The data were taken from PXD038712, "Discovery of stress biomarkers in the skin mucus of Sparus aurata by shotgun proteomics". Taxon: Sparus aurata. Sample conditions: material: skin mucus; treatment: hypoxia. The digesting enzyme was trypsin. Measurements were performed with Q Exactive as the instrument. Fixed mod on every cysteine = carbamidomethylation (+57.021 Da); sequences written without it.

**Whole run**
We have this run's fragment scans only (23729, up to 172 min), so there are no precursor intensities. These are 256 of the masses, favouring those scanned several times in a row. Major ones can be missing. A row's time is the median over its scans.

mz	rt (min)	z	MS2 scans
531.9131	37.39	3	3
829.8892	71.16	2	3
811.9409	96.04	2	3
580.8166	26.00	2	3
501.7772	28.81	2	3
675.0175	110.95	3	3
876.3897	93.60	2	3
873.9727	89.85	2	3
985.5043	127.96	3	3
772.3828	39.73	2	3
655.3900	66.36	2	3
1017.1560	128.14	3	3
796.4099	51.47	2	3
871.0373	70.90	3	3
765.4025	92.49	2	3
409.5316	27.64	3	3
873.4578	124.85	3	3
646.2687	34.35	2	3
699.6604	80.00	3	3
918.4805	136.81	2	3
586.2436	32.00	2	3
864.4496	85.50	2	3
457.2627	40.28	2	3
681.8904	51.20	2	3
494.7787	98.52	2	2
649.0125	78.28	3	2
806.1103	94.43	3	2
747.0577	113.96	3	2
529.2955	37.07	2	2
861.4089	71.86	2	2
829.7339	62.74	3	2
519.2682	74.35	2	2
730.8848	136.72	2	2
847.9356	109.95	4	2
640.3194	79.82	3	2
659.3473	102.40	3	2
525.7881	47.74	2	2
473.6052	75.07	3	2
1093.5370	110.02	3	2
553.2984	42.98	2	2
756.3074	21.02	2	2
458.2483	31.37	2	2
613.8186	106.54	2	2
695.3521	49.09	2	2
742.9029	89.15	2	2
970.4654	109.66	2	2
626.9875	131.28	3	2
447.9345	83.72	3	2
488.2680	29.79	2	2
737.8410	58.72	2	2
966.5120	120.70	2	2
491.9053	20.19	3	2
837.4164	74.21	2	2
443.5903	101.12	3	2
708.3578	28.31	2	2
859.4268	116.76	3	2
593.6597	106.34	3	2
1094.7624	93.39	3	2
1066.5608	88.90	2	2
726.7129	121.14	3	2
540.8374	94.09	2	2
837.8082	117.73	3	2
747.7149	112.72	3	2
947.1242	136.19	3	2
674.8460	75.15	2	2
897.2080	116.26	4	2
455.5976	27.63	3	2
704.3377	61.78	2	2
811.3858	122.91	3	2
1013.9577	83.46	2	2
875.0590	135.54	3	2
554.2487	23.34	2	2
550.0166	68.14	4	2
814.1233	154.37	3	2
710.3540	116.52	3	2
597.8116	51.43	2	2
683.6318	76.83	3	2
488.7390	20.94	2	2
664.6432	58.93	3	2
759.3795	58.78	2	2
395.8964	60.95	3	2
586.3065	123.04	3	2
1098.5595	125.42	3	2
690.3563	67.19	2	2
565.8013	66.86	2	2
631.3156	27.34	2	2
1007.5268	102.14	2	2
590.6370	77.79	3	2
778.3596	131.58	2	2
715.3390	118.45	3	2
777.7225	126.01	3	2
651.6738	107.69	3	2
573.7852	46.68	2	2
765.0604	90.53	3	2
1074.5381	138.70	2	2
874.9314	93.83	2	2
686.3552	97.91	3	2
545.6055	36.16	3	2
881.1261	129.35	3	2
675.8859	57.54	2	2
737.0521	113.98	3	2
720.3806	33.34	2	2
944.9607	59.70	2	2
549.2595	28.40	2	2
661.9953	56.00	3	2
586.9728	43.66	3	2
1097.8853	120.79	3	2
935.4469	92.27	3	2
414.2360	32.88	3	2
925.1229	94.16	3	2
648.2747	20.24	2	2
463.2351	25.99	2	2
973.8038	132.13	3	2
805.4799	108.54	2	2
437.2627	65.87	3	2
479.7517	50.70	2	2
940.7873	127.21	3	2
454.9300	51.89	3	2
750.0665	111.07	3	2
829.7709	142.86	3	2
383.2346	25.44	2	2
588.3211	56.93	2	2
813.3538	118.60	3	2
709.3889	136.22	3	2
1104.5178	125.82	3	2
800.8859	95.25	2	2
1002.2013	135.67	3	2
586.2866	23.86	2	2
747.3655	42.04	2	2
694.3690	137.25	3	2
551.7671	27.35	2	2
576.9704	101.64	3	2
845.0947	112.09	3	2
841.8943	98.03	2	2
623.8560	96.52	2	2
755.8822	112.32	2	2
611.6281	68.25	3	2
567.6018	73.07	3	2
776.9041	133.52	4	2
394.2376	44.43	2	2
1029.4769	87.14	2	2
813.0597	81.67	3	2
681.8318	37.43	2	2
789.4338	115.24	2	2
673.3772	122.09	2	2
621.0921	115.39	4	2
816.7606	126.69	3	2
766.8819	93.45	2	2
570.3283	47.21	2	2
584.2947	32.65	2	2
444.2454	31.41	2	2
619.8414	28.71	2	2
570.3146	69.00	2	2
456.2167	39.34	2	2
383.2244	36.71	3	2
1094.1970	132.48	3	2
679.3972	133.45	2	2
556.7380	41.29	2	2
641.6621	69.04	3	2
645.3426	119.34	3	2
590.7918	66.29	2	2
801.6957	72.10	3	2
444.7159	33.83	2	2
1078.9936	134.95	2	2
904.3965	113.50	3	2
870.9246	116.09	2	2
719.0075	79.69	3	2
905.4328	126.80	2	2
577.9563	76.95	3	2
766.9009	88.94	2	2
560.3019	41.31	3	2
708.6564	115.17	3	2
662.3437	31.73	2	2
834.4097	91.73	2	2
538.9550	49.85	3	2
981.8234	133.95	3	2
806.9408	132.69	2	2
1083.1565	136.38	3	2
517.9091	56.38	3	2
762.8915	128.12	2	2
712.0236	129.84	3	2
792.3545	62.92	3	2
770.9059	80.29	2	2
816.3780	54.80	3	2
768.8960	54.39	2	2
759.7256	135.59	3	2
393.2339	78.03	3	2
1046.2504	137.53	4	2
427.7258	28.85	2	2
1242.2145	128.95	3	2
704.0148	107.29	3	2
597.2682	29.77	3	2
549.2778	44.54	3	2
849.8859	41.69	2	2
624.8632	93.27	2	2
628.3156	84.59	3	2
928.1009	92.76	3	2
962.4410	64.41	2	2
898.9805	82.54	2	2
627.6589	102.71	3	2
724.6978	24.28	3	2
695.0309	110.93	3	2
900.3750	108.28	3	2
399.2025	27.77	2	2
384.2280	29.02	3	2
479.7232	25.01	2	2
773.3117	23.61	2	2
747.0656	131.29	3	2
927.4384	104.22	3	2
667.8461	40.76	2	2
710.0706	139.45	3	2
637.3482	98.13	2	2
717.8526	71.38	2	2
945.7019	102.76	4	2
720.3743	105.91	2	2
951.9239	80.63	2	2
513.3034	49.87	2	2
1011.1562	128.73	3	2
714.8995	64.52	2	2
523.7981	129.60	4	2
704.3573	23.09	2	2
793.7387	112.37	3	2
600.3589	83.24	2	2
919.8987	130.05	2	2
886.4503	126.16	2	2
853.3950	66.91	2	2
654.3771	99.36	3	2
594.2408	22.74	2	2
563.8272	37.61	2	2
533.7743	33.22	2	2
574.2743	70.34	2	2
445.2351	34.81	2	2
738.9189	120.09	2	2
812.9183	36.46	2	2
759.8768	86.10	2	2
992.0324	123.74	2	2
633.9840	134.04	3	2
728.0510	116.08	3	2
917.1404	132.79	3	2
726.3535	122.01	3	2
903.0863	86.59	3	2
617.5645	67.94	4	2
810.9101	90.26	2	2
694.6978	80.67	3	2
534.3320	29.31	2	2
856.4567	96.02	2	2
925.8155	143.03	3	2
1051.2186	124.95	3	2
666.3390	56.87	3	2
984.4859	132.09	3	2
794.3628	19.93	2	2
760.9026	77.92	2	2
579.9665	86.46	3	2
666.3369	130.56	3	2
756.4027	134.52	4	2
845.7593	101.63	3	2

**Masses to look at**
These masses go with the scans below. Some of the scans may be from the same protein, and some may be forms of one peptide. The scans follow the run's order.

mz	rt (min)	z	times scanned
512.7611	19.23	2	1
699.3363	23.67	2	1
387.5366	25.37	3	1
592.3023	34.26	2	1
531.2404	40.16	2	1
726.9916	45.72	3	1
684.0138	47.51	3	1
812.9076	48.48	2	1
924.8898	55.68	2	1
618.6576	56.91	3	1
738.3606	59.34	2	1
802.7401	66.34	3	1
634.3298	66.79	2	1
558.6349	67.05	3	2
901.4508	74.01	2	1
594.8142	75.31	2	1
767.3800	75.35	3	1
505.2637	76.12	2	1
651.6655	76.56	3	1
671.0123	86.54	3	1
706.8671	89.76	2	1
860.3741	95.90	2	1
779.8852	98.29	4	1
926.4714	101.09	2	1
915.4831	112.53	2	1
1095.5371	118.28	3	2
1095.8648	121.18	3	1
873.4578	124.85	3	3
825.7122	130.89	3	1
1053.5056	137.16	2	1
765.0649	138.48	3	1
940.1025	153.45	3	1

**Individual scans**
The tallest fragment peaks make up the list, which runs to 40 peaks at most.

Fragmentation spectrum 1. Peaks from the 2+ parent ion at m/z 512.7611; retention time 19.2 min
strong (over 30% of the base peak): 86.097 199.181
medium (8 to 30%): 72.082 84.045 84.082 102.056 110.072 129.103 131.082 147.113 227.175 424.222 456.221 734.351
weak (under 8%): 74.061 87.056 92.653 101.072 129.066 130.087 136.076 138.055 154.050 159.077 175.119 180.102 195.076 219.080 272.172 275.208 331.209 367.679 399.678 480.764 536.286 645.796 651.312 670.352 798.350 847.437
Peptide call: ILM[+15.9949]DNM[+15.9949]KK 99%
Protein: Anterior gradient 2 (AGR2, A0A671U4C8)
Assigned peaks: 84.08 is immonium K-17, 86.10 is immonium L/I, 87.06 is immonium N, 129.10 is y1-18, 130.09 is y1-17, 147.11 is y1, 199.18 is a2, 227.18 is b2, 275.21 is y2, 367.68 is y6-64^2+, 399.68 is y6^2+, 424.22 is y7-64^2+, 456.22 is y7^2+, 480.76 is prec-64^2+, 536.29 is y4, 651.31 is y5, 734.35 is y6-64, 798.35 is y6, 847.44 is y7-64

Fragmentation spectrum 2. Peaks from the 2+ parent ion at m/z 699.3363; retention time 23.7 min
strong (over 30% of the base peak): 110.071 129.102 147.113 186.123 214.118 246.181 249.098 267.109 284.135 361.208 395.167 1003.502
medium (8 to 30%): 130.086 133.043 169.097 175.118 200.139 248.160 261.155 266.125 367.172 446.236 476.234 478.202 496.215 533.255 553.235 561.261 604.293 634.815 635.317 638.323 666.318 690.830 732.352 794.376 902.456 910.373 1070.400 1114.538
Peptide call: EEFFPLMEEVK 80%
Protein: FH2 domain containing 3 (fhdc3, A0A671WJR9), if the peptide is right
Assigned peaks: 129.10 is y1-18, 130.09 is y1-17, 147.11 is y1, 246.18 is y2, 553.24 is b4, 634.82 is y10^2+, 635.32 is y10^2+ isotope, 690.83 is prec-17^2+

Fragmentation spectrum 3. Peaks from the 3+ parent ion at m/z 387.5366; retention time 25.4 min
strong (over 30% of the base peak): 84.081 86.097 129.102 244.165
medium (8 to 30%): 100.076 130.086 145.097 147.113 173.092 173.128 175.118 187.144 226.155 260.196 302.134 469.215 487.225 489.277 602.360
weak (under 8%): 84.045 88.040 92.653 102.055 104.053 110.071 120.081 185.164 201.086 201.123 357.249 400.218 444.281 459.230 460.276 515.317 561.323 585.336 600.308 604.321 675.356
Peptide call: VKGDMDASLPK 99%
Protein: AHNAK nucleoprotein (AHNAK, A0A671VWS5)
Assigned peaks: 84.08 is immonium K-17, 86.10 is immonium L/I, 88.04 is immonium D, 104.05 is immonium M, 129.10 is y1-18, 130.09 is y1-17, 147.11 is y1, 226.16 is y2-18, 244.17 is y2, 357.25 is y3, 400.22 is b4, 444.28 is y4, 515.32 is y5
Probable co-eluting peptide: NRESLTAEIK, 3+, precursor 387.55. Ions: 260.20 is y2, 460.28 is y4, 487.23 is b4, 561.32 is y5, 600.31 is b5

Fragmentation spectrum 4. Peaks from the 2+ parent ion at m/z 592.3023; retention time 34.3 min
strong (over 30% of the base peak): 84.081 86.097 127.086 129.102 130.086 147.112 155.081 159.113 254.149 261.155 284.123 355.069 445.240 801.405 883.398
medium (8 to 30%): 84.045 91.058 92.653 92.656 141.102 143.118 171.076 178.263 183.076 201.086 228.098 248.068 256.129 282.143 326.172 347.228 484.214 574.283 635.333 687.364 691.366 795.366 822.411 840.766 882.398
Peptide call: GPEVNIEGPSGK 99%
Protein: AHNAK nucleoprotein (AHNAK, A0A671VWS5)
Assigned peaks: 84.05 is immonium E-18, 84.08 is immonium K-17, 86.10 is immonium L/I, 127.09 is a2, 129.10 is y1-18, 130.09 is y1-17, 147.11 is y1, 155.08 is b2, 256.13 is a3, 284.12 is b3, 326.17 is int. PEV, 445.24 is y5, 574.28 is y6, 687.36 is y7, 801.41 is y8

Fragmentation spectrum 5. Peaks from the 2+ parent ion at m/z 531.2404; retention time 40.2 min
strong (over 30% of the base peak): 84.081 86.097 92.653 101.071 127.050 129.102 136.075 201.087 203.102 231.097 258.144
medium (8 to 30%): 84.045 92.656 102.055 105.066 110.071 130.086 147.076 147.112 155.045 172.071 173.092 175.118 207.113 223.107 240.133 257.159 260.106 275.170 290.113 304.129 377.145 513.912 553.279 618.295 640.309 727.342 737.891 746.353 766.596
Peptide call: GNYSSFMQK 99%
Protein: glutamine--fructose-6-phosphate transaminase (isomerizing) (GFPT1, A0A671UJ77)
Assigned peaks: 84.05 is immonium Q-17, 84.08 is immonium K-17, 101.07 is immonium Q, 129.10 is y1-18, 130.09 is y1-17, 136.08 is immonium Y, 147.11 is y1, 155.05 is b2-17, 172.07 is b2, 257.16 is y2-18, 258.14 is y2-17, 275.17 is y2, 553.28 is y4, 640.31 is y5, 727.34 is y6

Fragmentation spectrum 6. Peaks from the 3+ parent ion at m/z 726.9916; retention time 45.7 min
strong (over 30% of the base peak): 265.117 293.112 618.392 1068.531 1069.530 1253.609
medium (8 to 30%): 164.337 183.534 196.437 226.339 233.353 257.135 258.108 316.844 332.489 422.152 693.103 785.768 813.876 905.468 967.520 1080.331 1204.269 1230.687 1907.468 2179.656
Peptide call: YEEMQSSAGQYGDDLRTTK 90%
Protein: Keratin 4 (LOC115583917, A0A671XAX9) (or a close relative)
Assigned peaks: 265.12 is a2, 293.11 is b2, 422.15 is b3, 618.39 is y5, 813.88 is y15^2+, 905.47 is y8, 1068.53 is y9, 1253.61 is y11

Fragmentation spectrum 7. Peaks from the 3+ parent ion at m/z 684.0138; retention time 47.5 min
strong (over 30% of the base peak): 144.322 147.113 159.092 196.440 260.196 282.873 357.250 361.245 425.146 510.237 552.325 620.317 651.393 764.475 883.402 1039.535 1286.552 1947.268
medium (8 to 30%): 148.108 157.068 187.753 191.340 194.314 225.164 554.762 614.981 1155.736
Peptide call: QGRPIVICDKDDYETIK 99%
Protein: glutamine--fructose-6-phosphate transaminase (isomerizing) (GFPT1, A0A671UJ77)
Assigned peaks: 147.11 is y1, 260.20 is y2, 361.25 is y3, 552.33 is b5, 554.76 is y9-18^2+, 651.39 is b6, 764.48 is b7, 883.40 is y7, 1039.54 is b9, 1286.55 is y10

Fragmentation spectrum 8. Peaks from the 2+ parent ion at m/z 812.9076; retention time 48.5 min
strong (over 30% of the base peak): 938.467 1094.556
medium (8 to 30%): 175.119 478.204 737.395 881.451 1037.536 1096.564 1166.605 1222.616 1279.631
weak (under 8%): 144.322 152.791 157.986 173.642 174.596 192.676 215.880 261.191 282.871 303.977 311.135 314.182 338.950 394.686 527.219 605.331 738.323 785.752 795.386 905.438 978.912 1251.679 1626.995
Peptide call: RSTGGAGVGGSSFSIQR selected as M+1 90%
Protein: Keratin 4 (LOC115583917, A0A671XAX9) (or a close relative)
Assigned peaks: 175.12 is y1, 737.40 is y6, 881.45 is y8, 938.47 is y9, 1037.54 is y10, 1094.56 is y11, 1222.62 is y13, 1279.63 is y14

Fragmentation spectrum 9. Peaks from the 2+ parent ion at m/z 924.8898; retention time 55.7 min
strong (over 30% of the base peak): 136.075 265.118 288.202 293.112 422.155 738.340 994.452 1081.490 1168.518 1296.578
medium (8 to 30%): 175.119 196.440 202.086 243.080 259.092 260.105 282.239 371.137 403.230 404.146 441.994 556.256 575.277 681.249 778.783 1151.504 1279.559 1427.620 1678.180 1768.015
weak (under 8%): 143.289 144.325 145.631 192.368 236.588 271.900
Compared with scan 6, the neutral mass is about 330.19 Da lighter. Recurring here: that scan's b2 and b3. Shifted by that mass: scan 6's y5 to 288.20 (y2 here), y8 to 575.28 (y5 here), y9 to 738.34 (y6 here).
Peptide call: YEEMQSSAGQYGDDLR 99%
Protein: Keratin 4 (LOC115583917, A0A671XAX9) (or a close relative)
Assigned peaks: 136.08 is immonium Y, 175.12 is y1, 259.09 is int. EE, 260.11 is int. MQ, 265.12 is a2, 288.20 is y2, 293.11 is b2, 403.23 is y3, 404.15 is b3-18, 422.16 is b3, 575.28 is y5, 681.25 is b5, 738.34 is y6, 994.45 is y9, 1081.49 is y10, 1151.50 is y11-17, 1168.52 is y11, 1279.56 is y12-17, 1296.58 is y12, 1427.62 is y13

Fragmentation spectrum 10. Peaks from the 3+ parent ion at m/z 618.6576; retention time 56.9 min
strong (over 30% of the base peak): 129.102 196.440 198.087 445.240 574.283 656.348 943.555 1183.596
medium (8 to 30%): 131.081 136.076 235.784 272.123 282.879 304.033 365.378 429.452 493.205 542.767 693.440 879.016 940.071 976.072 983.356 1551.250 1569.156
Peptide call: ASGVDIKGPEVNIEGPSGK 60%
Protein: AHNAK nucleoprotein (AHNAK, A0A671VWS5), if the peptide is right
Assigned peaks: 129.10 is y1-18, 131.08 is a2, 198.09 is b3-18, 272.12 is int. GVD, 445.24 is y5, 574.28 is y6, 656.35 is y13^2+, 1183.60 is y12

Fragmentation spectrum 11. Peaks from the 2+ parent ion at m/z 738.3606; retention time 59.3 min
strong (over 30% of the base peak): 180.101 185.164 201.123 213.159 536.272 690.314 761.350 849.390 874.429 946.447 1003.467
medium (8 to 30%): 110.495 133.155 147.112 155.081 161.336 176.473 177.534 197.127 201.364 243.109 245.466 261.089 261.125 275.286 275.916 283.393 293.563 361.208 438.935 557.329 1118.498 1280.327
Peptide call: IVMEGPPDTPYEK 99%
Protein: UBC core domain-containing protein (LOC115589783, A0A671TNC2)
Assigned peaks: 147.11 is y1, 185.16 is a2, 213.16 is b2, 536.27 is y4, 849.39 is y7, 946.45 is y8, 1003.47 is y9
Probable co-eluting peptide: DLQDELAGNSEQR, 2+, precursor 737.84. Ions: 690.31 is y6, 761.35 is y7, 874.43 is y8, 1118.50 is y10

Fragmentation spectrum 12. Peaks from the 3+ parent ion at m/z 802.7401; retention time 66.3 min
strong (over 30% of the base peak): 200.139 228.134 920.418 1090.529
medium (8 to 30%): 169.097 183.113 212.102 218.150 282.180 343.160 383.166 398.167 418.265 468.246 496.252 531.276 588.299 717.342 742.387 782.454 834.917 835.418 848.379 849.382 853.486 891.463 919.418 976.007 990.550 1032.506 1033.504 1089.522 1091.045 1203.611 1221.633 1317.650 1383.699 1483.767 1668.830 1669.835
Peptide call: NIDNPAIADVYTEHAHQVTVAK 90%
Protein: WD repeat domain 1 (WDR1, A0A671UFW9)
Assigned peaks: 200.14 is a2, 218.15 is y2, 228.13 is b2, 282.18 is int. PAI, 343.16 is b3, 398.17 is int. DNPA, 418.27 is y4, 468.25 is int. PAIAD, 782.45 is y7, 834.92 is y15^2+, 835.42 is y15^2+ isotope, 853.49 is y8, 891.46 is y16^2+, 990.55 is y9, 1203.61 is y11-17, 1383.70 is y12, 1668.83 is y15, 1669.84 is y15 isotope
Probable co-eluting peptide: GAGTGGLGLAMEGPSEAK, 2+, precursor 801.89. Ions: 531.28 is y5, 588.30 is y6, 717.34 is y7, 848.38 is y8, 919.42 is y9, 1032.51 is y10, 1089.52 is y11

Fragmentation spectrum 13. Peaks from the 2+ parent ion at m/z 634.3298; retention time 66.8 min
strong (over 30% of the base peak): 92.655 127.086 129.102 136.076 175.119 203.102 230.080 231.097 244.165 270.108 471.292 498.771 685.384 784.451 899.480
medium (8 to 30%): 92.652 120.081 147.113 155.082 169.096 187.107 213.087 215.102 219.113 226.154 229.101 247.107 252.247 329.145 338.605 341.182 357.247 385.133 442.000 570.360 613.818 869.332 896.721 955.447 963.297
Peptide call: VDGPDVDVNLPK 99%
Protein: AHNAK nucleoprotein (AHNAK, A0A671VWS5)
Assigned peaks: 129.10 is y1-18, 147.11 is y1, 187.11 is a2, 215.10 is b2, 226.15 is y2-18, 244.17 is y2, 270.11 is int. DGP, 329.15 is int. DVN, 357.25 is y3, 385.13 is int. DGPD, 471.29 is y4, 498.77 is y9^2+, 570.36 is y5, 685.38 is y6, 784.45 is y7, 899.48 is y8

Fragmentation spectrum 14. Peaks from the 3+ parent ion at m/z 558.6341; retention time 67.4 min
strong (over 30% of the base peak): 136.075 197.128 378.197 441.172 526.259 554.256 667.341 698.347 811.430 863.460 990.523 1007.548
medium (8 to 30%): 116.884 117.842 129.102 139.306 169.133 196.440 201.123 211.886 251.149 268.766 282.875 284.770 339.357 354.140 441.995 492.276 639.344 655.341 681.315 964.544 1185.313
Peptide call: LSTDHIPVLYR[+0.9840]SSGK 40%
Protein: glutamine--fructose-6-phosphate transaminase (isomerizing) (GFPT1, A0A671UJ77), if the peptide is right
Assigned peaks: 129.10 is y1-18, 136.08 is immonium Y, 169.13 is int. PV-28, 197.13 is int. PV, 201.12 is b2, 251.15 is int. HI, 354.14 is int. TDH, 378.20 is y4, 441.17 is int. STDH, 526.26 is a5, 554.26 is b5, 639.34 is a6, 667.34 is b6, 681.32 is y6-17, 698.35 is y6, 811.43 is y7, 863.46 is b8, 990.52 is y9-17, 1007.55 is y9

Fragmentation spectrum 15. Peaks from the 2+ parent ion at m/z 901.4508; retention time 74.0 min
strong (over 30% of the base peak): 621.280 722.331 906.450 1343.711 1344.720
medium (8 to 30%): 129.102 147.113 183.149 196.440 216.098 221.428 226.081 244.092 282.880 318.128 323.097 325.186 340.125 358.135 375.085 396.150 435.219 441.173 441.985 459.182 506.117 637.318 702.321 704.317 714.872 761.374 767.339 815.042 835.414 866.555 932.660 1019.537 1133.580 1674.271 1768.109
Peptide call: ENNTPLNIAITGESGSGK 99%
Protein: Interferon-inducible GTPase 5-like (LOC115585833, A0A671U4T4)
Assigned peaks: 129.10 is y1-18, 147.11 is y1, 216.10 is a2, 226.08 is b2-18, 244.09 is b2, 325.19 is int. PLN, 340.13 is b3-18, 358.14 is b3, 435.22 is y5, 441.17 is b4-18, 459.18 is b4, 621.28 is y7, 704.32 is y8-18, 722.33 is y8, 835.41 is y9, 906.45 is y10, 1019.54 is y11, 1133.58 is y12, 1343.71 is y14, 1344.72 is y14 isotope

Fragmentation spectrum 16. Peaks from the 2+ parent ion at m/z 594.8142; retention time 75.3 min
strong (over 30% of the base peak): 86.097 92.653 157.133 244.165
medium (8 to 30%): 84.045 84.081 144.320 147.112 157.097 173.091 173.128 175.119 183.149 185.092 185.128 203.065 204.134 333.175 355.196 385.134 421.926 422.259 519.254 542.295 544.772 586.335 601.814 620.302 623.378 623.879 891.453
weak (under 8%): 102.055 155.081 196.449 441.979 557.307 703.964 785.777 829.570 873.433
Peptide call: SPIGTLTWEGK 99%
Protein: AHNAK nucleoprotein (AHNAK, A0A671VWS5)
Assigned peaks: 84.05 is immonium E-18, 84.08 is immonium K-17, 86.10 is immonium L/I, 102.06 is immonium E, 147.11 is y1, 157.10 is a2, 185.09 is b2, 204.13 is y2, 333.18 is y3, 355.20 is b4, 519.25 is y4, 542.30 is y10-18^2+, 620.30 is y5, 891.45 is y8

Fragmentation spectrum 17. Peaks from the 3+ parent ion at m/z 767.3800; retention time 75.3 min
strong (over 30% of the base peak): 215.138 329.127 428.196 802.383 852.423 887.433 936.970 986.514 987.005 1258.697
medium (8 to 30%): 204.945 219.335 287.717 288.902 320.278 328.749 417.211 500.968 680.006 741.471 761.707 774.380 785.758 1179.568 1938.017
Peptide call: CPAVVAVGPCEQLPDYNRVR 60%
Protein: Mitochondrial-processing peptidase subunit beta (UQCRC1, A0A671VLZ9), if the peptide is right
Assigned peaks: 329.13 is b3, 428.20 is b4, 761.71 is prec-17^3+, 802.38 is y13^2+, 887.43 is y15^2+, 936.97 is y16^2+

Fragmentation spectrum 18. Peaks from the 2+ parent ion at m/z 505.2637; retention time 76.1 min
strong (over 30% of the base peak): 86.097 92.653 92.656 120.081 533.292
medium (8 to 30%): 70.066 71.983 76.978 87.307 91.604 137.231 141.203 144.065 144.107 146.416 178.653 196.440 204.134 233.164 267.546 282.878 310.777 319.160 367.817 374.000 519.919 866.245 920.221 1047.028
Peptide call: DTFITLDGK 90%
Protein: Poly [ADP-ribose] polymerase (PARP3, A0A671UE98)
Assigned peaks: 86.10 is immonium L/I, 120.08 is immonium F, 204.13 is y2, 319.16 is y3, 533.29 is y5

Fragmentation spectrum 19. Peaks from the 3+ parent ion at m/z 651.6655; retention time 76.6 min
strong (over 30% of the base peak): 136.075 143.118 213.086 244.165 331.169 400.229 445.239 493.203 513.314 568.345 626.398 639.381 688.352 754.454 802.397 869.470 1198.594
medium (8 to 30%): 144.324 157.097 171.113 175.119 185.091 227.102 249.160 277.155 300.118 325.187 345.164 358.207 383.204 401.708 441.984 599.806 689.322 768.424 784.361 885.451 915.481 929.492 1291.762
Peptide call: SPDVDIKGPELDIEGPSGK 90%
Protein: AHNAK nucleoprotein (AHNAK, A0A671VWS5)
Assigned peaks: 157.10 is a2, 185.09 is b2, 300.12 is b3, 401.71 is y8^2+, 445.24 is y5, 599.81 is y12^2+, 802.40 is y8, 915.48 is y9, 1198.59 is y12
Probable co-eluting peptide: VAPEEHPVLLTEAPLNPK, 3+, precursor 652.03. Ions: 171.11 is b2, 244.17 is y2, 358.21 is y3, 568.35 is y5, 639.38 is y6, 768.42 is y7, 869.47 is y8, 1291.76 is y12

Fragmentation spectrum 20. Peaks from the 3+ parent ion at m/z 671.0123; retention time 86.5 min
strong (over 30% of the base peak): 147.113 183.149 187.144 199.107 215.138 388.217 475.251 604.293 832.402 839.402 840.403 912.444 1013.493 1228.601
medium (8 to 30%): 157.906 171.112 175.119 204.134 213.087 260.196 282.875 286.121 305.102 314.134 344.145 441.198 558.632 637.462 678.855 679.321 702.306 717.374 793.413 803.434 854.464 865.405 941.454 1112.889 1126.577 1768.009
Peptide call: TPDIDIKGPEIDIESPSGK 50% / TPDLDIKGPEIDIESPSGK 50%
Leucine and isoleucine cannot be told apart here.
Protein: AHNAK nucleoprotein (AHNAK, A0A671VWS5)
Assigned peaks for the leading candidate: 147.11 is y1, 171.11 is a2, 199.11 is b2, 204.13 is y2, 314.13 is b3, 344.15 is int. DID, 388.22 is y4, 441.20 is int. PDID, 475.25 is y5, 604.29 is y6, 678.86 is y13^2+, 717.37 is y7, 832.40 is y8, 1228.60 is y12

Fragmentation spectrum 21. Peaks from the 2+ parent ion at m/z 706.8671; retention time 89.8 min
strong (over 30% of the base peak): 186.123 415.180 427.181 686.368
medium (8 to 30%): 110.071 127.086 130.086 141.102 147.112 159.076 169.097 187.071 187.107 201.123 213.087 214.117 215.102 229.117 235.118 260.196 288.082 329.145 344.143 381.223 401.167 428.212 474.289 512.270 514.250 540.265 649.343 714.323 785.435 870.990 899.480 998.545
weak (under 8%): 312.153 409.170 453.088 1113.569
Peptide call: ADIDVNVPDVDIK 99%
Protein: AHNAK nucleoprotein (AHNAK, A0A671VWS5)
Assigned peaks: 130.09 is y1-17, 147.11 is y1, 159.08 is a2, 186.12 is int. VN-28, 187.07 is b2, 187.11 is int. DV-28, 201.12 is int. DI-28, 213.09 is int. PD, 214.12 is int. VN, 215.10 is int. DV, 229.12 is int. DI, 260.20 is y2, 312.15 is int. VPD, 329.15 is int. DVN, 344.14 is int. DID, 415.18 is b4, 427.18 is int. PDVD, 428.21 is int. DVNV, 474.29 is y4, 514.25 is b5, 540.27 is int. PDVDI, 686.37 is y6, 785.44 is y7, 899.48 is y8, 998.55 is y9, 1113.57 is y10

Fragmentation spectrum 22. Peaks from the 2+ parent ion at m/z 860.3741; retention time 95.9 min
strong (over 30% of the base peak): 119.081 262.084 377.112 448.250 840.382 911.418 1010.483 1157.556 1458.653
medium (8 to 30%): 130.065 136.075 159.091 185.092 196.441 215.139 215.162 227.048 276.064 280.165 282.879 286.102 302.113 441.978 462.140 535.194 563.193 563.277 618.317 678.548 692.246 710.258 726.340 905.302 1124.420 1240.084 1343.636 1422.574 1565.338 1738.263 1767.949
Peptide call: TCDWFVANYDTART 99%
Protein: GDP-L-fucose synthase (GFUS, A0A671VRG1)
Assigned peaks: 136.08 is immonium Y, 159.09 is immonium W, 262.08 is b2, 276.06 is int. CD, 302.11 is int. DW, 377.11 is b3, 448.25 is y4, 462.14 is int. CDW, 535.19 is a4, 563.19 is b4, 563.28 is y5, 692.25 is b5-18, 710.26 is b5, 726.34 is y6, 840.38 is y7, 911.42 is y8, 1010.48 is y9, 1157.56 is y10, 1343.64 is y11, 1458.65 is y12

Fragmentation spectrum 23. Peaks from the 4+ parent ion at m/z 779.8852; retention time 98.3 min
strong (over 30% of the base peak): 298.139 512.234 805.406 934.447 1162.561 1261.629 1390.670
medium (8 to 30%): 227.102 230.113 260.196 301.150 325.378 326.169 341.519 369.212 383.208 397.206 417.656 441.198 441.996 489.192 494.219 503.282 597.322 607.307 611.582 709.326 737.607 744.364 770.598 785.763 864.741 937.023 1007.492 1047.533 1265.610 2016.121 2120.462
Peptide call: GDVDASLPKIEGDM[+15.9949]KGPEVDIEGPEFDIK 90%
Protein: AHNAK nucleoprotein (AHNAK, A0A671VWS5)
Assigned peaks: 227.10 is int. PE, 260.20 is y2, 326.17 is y5^2+, 369.21 is int. ASLP, 397.21 is int. IEGP, 441.20 is int. PEVD, 744.36 is y13^2+, 805.41 is y7, 934.45 is y8, 1047.53 is y9, 1162.56 is y10, 1261.63 is y11, 1390.67 is y12

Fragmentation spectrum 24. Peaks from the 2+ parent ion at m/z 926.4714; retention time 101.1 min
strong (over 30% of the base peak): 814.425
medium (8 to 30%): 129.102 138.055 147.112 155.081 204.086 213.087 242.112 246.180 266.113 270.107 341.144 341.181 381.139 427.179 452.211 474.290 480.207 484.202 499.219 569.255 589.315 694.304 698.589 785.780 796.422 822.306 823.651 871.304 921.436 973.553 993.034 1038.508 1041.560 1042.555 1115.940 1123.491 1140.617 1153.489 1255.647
Peptide call: VEGPDVDVNLPGADIDVK 90%
Protein: AHNAK nucleoprotein (AHNAK, A0A671VWS5)
Assigned peaks: 129.10 is y1-18, 147.11 is y1, 155.08 is int. GP, 213.09 is int. PD, 246.18 is y2, 270.11 is int. GPD, 341.14 is int. PGAD, 427.18 is int. PDVD, 474.29 is y4, 480.21 is b5-18, 569.26 is int. PGADID, 589.32 is y5, 694.30 is b7-18, 796.42 is y8-18, 814.43 is y8, 1038.51 is b10, 1041.56 is y10, 1042.56 is y10 isotope, 1140.62 is y11, 1255.65 is y12

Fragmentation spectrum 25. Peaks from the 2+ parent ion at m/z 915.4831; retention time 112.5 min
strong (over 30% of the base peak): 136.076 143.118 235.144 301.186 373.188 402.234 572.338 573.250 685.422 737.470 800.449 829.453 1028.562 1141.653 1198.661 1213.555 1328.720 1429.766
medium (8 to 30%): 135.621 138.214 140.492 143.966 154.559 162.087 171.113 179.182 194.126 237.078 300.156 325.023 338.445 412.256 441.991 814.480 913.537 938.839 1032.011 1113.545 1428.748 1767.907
Peptide call: GISGSTEGLDLDLGLTGPK 90%
Protein: AHNAK nucleoprotein (AHNAK, A0A671VWS5)
Assigned peaks: 143.12 is a2, 171.11 is b2, 300.16 is int. EGL, 301.19 is y3, 402.23 is y4, 572.34 is y6, 685.42 is y7, 800.45 is y8, 913.54 is y9, 1028.56 is y10, 1141.65 is y11, 1198.66 is y12

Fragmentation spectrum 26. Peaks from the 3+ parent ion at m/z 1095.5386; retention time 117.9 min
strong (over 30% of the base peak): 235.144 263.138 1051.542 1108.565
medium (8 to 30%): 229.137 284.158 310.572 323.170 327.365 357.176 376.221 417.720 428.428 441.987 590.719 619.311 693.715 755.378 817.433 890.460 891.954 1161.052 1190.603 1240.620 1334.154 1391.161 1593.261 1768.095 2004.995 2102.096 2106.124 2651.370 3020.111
Peptide call: VYLENGETYNPPQPTVRPLMTEVCTFTK 90%
Protein: DELTA-sagatoxin-Srs1a-like (apnl, A0A671XUX8)
Assigned peaks: 235.14 is a2, 263.14 is b2, 323.17 is int. PPQ, 357.18 is int. LEN, 376.22 is b3, 619.31 is b5, 755.38 is y6, 890.46 is y15^2+, 1051.54 is y18^2+, 1108.57 is y19^2+, 1240.62 is y21^2+, 1593.26 is y27^2+, 2005.00 is y17, 2102.10 is y18

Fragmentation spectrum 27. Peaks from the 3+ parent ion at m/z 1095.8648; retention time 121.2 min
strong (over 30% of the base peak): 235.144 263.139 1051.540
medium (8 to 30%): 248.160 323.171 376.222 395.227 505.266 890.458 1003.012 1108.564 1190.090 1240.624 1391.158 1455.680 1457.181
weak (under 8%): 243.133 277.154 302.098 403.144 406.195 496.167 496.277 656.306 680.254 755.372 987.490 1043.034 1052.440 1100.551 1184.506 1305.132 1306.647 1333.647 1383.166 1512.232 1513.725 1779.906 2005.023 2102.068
Relative to scan 26, this peptide measures about 0.98 Da heavier. The peaks in common include that scan's b3, y6, y15^2+, y17, y18, y18^2+, y19^2+ and y21^2+.
Peptide call: VYLEN[+0.9840]GETYNPPQPTVRPLMTEVCTFTK 99%
Protein: DELTA-sagatoxin-Srs1a-like (apnl, A0A671XUX8)
Assigned peaks: 235.14 is a2, 243.13 is int. LE, 248.16 is y2, 263.14 is b2, 277.15 is int. YL, 302.10 is int. EN[+0.9840]G, 323.17 is int. PPQ, 376.22 is b3, 395.23 is y3, 403.14 is int. N[+0.9840]GET, 406.20 is int. YLE, 496.28 is y4, 505.27 is b4, 656.31 is y5, 755.37 is y6, 890.46 is y15^2+, 1003.01 is y17^2+, 1043.03 is y18-17^2+, 1051.54 is y18^2+, 1108.56 is y19^2+, 1184.51 is b10, 1190.09 is y20^2+, 1240.62 is y21^2+, 1305.13 is y22^2+, 1306.65 is b23-18^2+, 1333.65 is y23^2+, 1391.16 is y24^2+, 1455.68 is y25^2+, 1512.23 is y26^2+, 1779.91 is y15, 2005.02 is y17, 2102.07 is y18

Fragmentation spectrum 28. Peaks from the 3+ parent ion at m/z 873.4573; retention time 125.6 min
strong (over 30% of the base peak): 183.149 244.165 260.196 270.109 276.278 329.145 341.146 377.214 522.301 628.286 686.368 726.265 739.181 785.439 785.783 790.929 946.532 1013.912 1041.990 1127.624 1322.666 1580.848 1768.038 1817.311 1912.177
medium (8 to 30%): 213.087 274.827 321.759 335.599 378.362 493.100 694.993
Peptide call: VEGPDVDVNLPGADIDVKVPDVDIK 60%
Protein: AHNAK nucleoprotein (AHNAK, A0A671VWS5), if the peptide is right
Assigned peaks: 260.20 is y2, 270.11 is int. GPD, 329.15 is int. DVN, 341.15 is int. PGAD, 686.37 is y6, 785.44 is y7, 790.93 is y15^2+, 1127.62 is y10, 1580.85 is y15

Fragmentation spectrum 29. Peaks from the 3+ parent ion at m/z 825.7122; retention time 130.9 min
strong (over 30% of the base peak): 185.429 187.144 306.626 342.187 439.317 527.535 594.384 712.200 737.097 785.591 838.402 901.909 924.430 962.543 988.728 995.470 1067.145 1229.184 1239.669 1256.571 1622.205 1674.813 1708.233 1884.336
Peptide call: TLQEDFDELQFNASPEEFTSK 60%
Protein: E3 ubiquitin-protein ligase (HECTD1, A0A671UDV7), if the peptide is right
Assigned peaks: 187.14 is a2, 924.43 is y8, 995.47 is y9, 1256.57 is y11

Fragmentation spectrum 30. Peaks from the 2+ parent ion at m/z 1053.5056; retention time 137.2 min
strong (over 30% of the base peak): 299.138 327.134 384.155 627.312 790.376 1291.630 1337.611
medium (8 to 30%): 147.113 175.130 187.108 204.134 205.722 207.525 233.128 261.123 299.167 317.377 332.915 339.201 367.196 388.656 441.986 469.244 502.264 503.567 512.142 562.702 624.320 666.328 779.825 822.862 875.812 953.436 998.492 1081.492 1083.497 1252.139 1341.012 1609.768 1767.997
Peptide call: YYGIGGGFPLQYYPYYGK 99%
Protein: Sodium/potassium-transporting ATPase subunit beta (atp1b1b, A0A671U8D8)
Assigned peaks: 147.11 is y1, 187.11 is y2-17, 204.13 is y2, 233.13 is int. YP-28, 261.12 is int. YP, 299.14 is a2, 327.13 is b2, 339.20 is int. PLQ, 367.20 is y3, 384.16 is b3, 502.26 is int. PLQY, 627.31 is y5, 790.38 is y6, 953.44 is y7, 1081.49 is y8, 1291.63 is y10, 1609.77 is y14

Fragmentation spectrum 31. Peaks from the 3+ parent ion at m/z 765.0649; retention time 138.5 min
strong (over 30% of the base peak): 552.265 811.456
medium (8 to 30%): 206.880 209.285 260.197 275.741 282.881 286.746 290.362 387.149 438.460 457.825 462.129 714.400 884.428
Peptide call: GDVDVSAPTIEGDIIPPELDIK 60%
Protein: AHNAK nucleoprotein (AHNAK, A0A671VWS5), if the peptide is right
Assigned peaks: 260.20 is y2, 387.15 is b4, 552.27 is int. PPELD, 714.40 is y6, 811.46 is y7

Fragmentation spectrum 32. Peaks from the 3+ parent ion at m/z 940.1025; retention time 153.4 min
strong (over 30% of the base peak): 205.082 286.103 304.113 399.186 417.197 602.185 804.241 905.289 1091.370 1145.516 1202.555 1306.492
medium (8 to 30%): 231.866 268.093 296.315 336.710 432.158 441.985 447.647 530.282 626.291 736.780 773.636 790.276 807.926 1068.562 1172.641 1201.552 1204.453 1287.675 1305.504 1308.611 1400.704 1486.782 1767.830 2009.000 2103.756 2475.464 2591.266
Peptide call: not identified

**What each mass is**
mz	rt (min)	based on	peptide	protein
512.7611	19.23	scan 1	ILM[+15.9949]DNM[+15.9949]KK	AGR2
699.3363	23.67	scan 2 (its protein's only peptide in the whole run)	EEFFPLMEEVK (uncertain)	fhdc3, if the peptide is right (rests on one peptide)
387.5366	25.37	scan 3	VKGDMDASLPK	AHNAK
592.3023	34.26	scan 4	GPEVNIEGPSGK	AHNAK
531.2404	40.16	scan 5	GNYSSFMQK	GFPT1
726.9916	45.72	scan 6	YEEMQSSAGQYGDDLRTTK	Keratin 4 (A0A671XAX9) (or a close relative)
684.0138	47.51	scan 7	QGRPIVICDKDDYETIK	GFPT1
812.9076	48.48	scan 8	RSTGGAGVGGSSFSIQR selected as M+1	Keratin 4 (A0A671XAX9) (or a close relative)
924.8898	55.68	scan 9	YEEMQSSAGQYGDDLR	Keratin 4 (A0A671XAX9) (or a close relative)
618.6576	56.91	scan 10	ASGVDIKGPEVNIEGPSGK (uncertain)	AHNAK, if the peptide is right
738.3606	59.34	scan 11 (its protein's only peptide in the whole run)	IVMEGPPDTPYEK	UBC core domain-containing protein (A0A671TNC2) (rests on one peptide)
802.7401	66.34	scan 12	NIDNPAIADVYTEHAHQVTVAK	WDR1
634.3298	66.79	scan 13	VDGPDVDVNLPK	AHNAK
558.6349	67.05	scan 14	LSTDHIPVLYR[+0.9840]SSGK (only a guess)	GFPT1, if the peptide is right
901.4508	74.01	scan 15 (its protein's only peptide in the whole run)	ENNTPLNIAITGESGSGK	Interferon-inducible GTPase 5-like (A0A671U4T4) (rests on one peptide)
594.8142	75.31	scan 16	SPIGTLTWEGK	AHNAK
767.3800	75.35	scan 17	CPAVVAVGPCEQLPDYNRVR (uncertain)	UQCRC1, if the peptide is right
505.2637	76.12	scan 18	DTFITLDGK	PARP3
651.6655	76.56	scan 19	SPDVDIKGPELDIEGPSGK	AHNAK
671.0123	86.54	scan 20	TPDIDIKGPEIDIESPSGK (I or L uncertain)	AHNAK
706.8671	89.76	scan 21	ADIDVNVPDVDIK	AHNAK
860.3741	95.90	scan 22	TCDWFVANYDTART	GFUS
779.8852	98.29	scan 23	GDVDASLPKIEGDM[+15.9949]KGPEVDIEGPEFDIK	AHNAK
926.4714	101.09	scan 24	VEGPDVDVNLPGADIDVK	AHNAK
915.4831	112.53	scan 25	GISGSTEGLDLDLGLTGPK	AHNAK
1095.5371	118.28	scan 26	VYLENGETYNPPQPTVRPLMTEVCTFTK	apnl
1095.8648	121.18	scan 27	VYLEN[+0.9840]GETYNPPQPTVRPLMTEVCTFTK	apnl
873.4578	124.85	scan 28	VEGPDVDVNLPGADIDVKVPDVDIK (uncertain)	AHNAK, if the peptide is right
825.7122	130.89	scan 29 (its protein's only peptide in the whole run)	TLQEDFDELQFNASPEEFTSK (uncertain)	HECTD1, if the peptide is right (rests on one peptide)
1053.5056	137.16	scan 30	YYGIGGGFPLQYYPYYGK	atp1b1b
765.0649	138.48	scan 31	GDVDVSAPTIEGDIIPPELDIK (uncertain)	AHNAK, if the peptide is right
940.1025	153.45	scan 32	unassigned	-

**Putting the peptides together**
- Scans 3, 4, 13, 16, 19, 20, 21, 23, 24 and 25: 10 peptides of AHNAK nucleoprotein (AHNAK, A0A671VWS5). These scans cover residues 38-48, 1182-1192, 1545-1556, 2365-2377, 2959-2977, 3013-3031, 3871-3888, 4415-4443, 4942-4953 and 5079-5097 of its 6582 residues. Scans 10, 28 and 31 may belong here too.
- Scans 5 and 7: 2 peptides of glutamine--fructose-6-phosphate transaminase (isomerizing) (GFPT1, A0A671UJ77). These scans cover residues 320-328 and 614-630 of its 682 residues. Scan 14 may belong here too.
- Scans 6, 8 and 9: 3 peptides of Keratin 4 (LOC115583917, A0A671XAX9). These scans cover residues 20-36 and 307-325 of its 484 residues.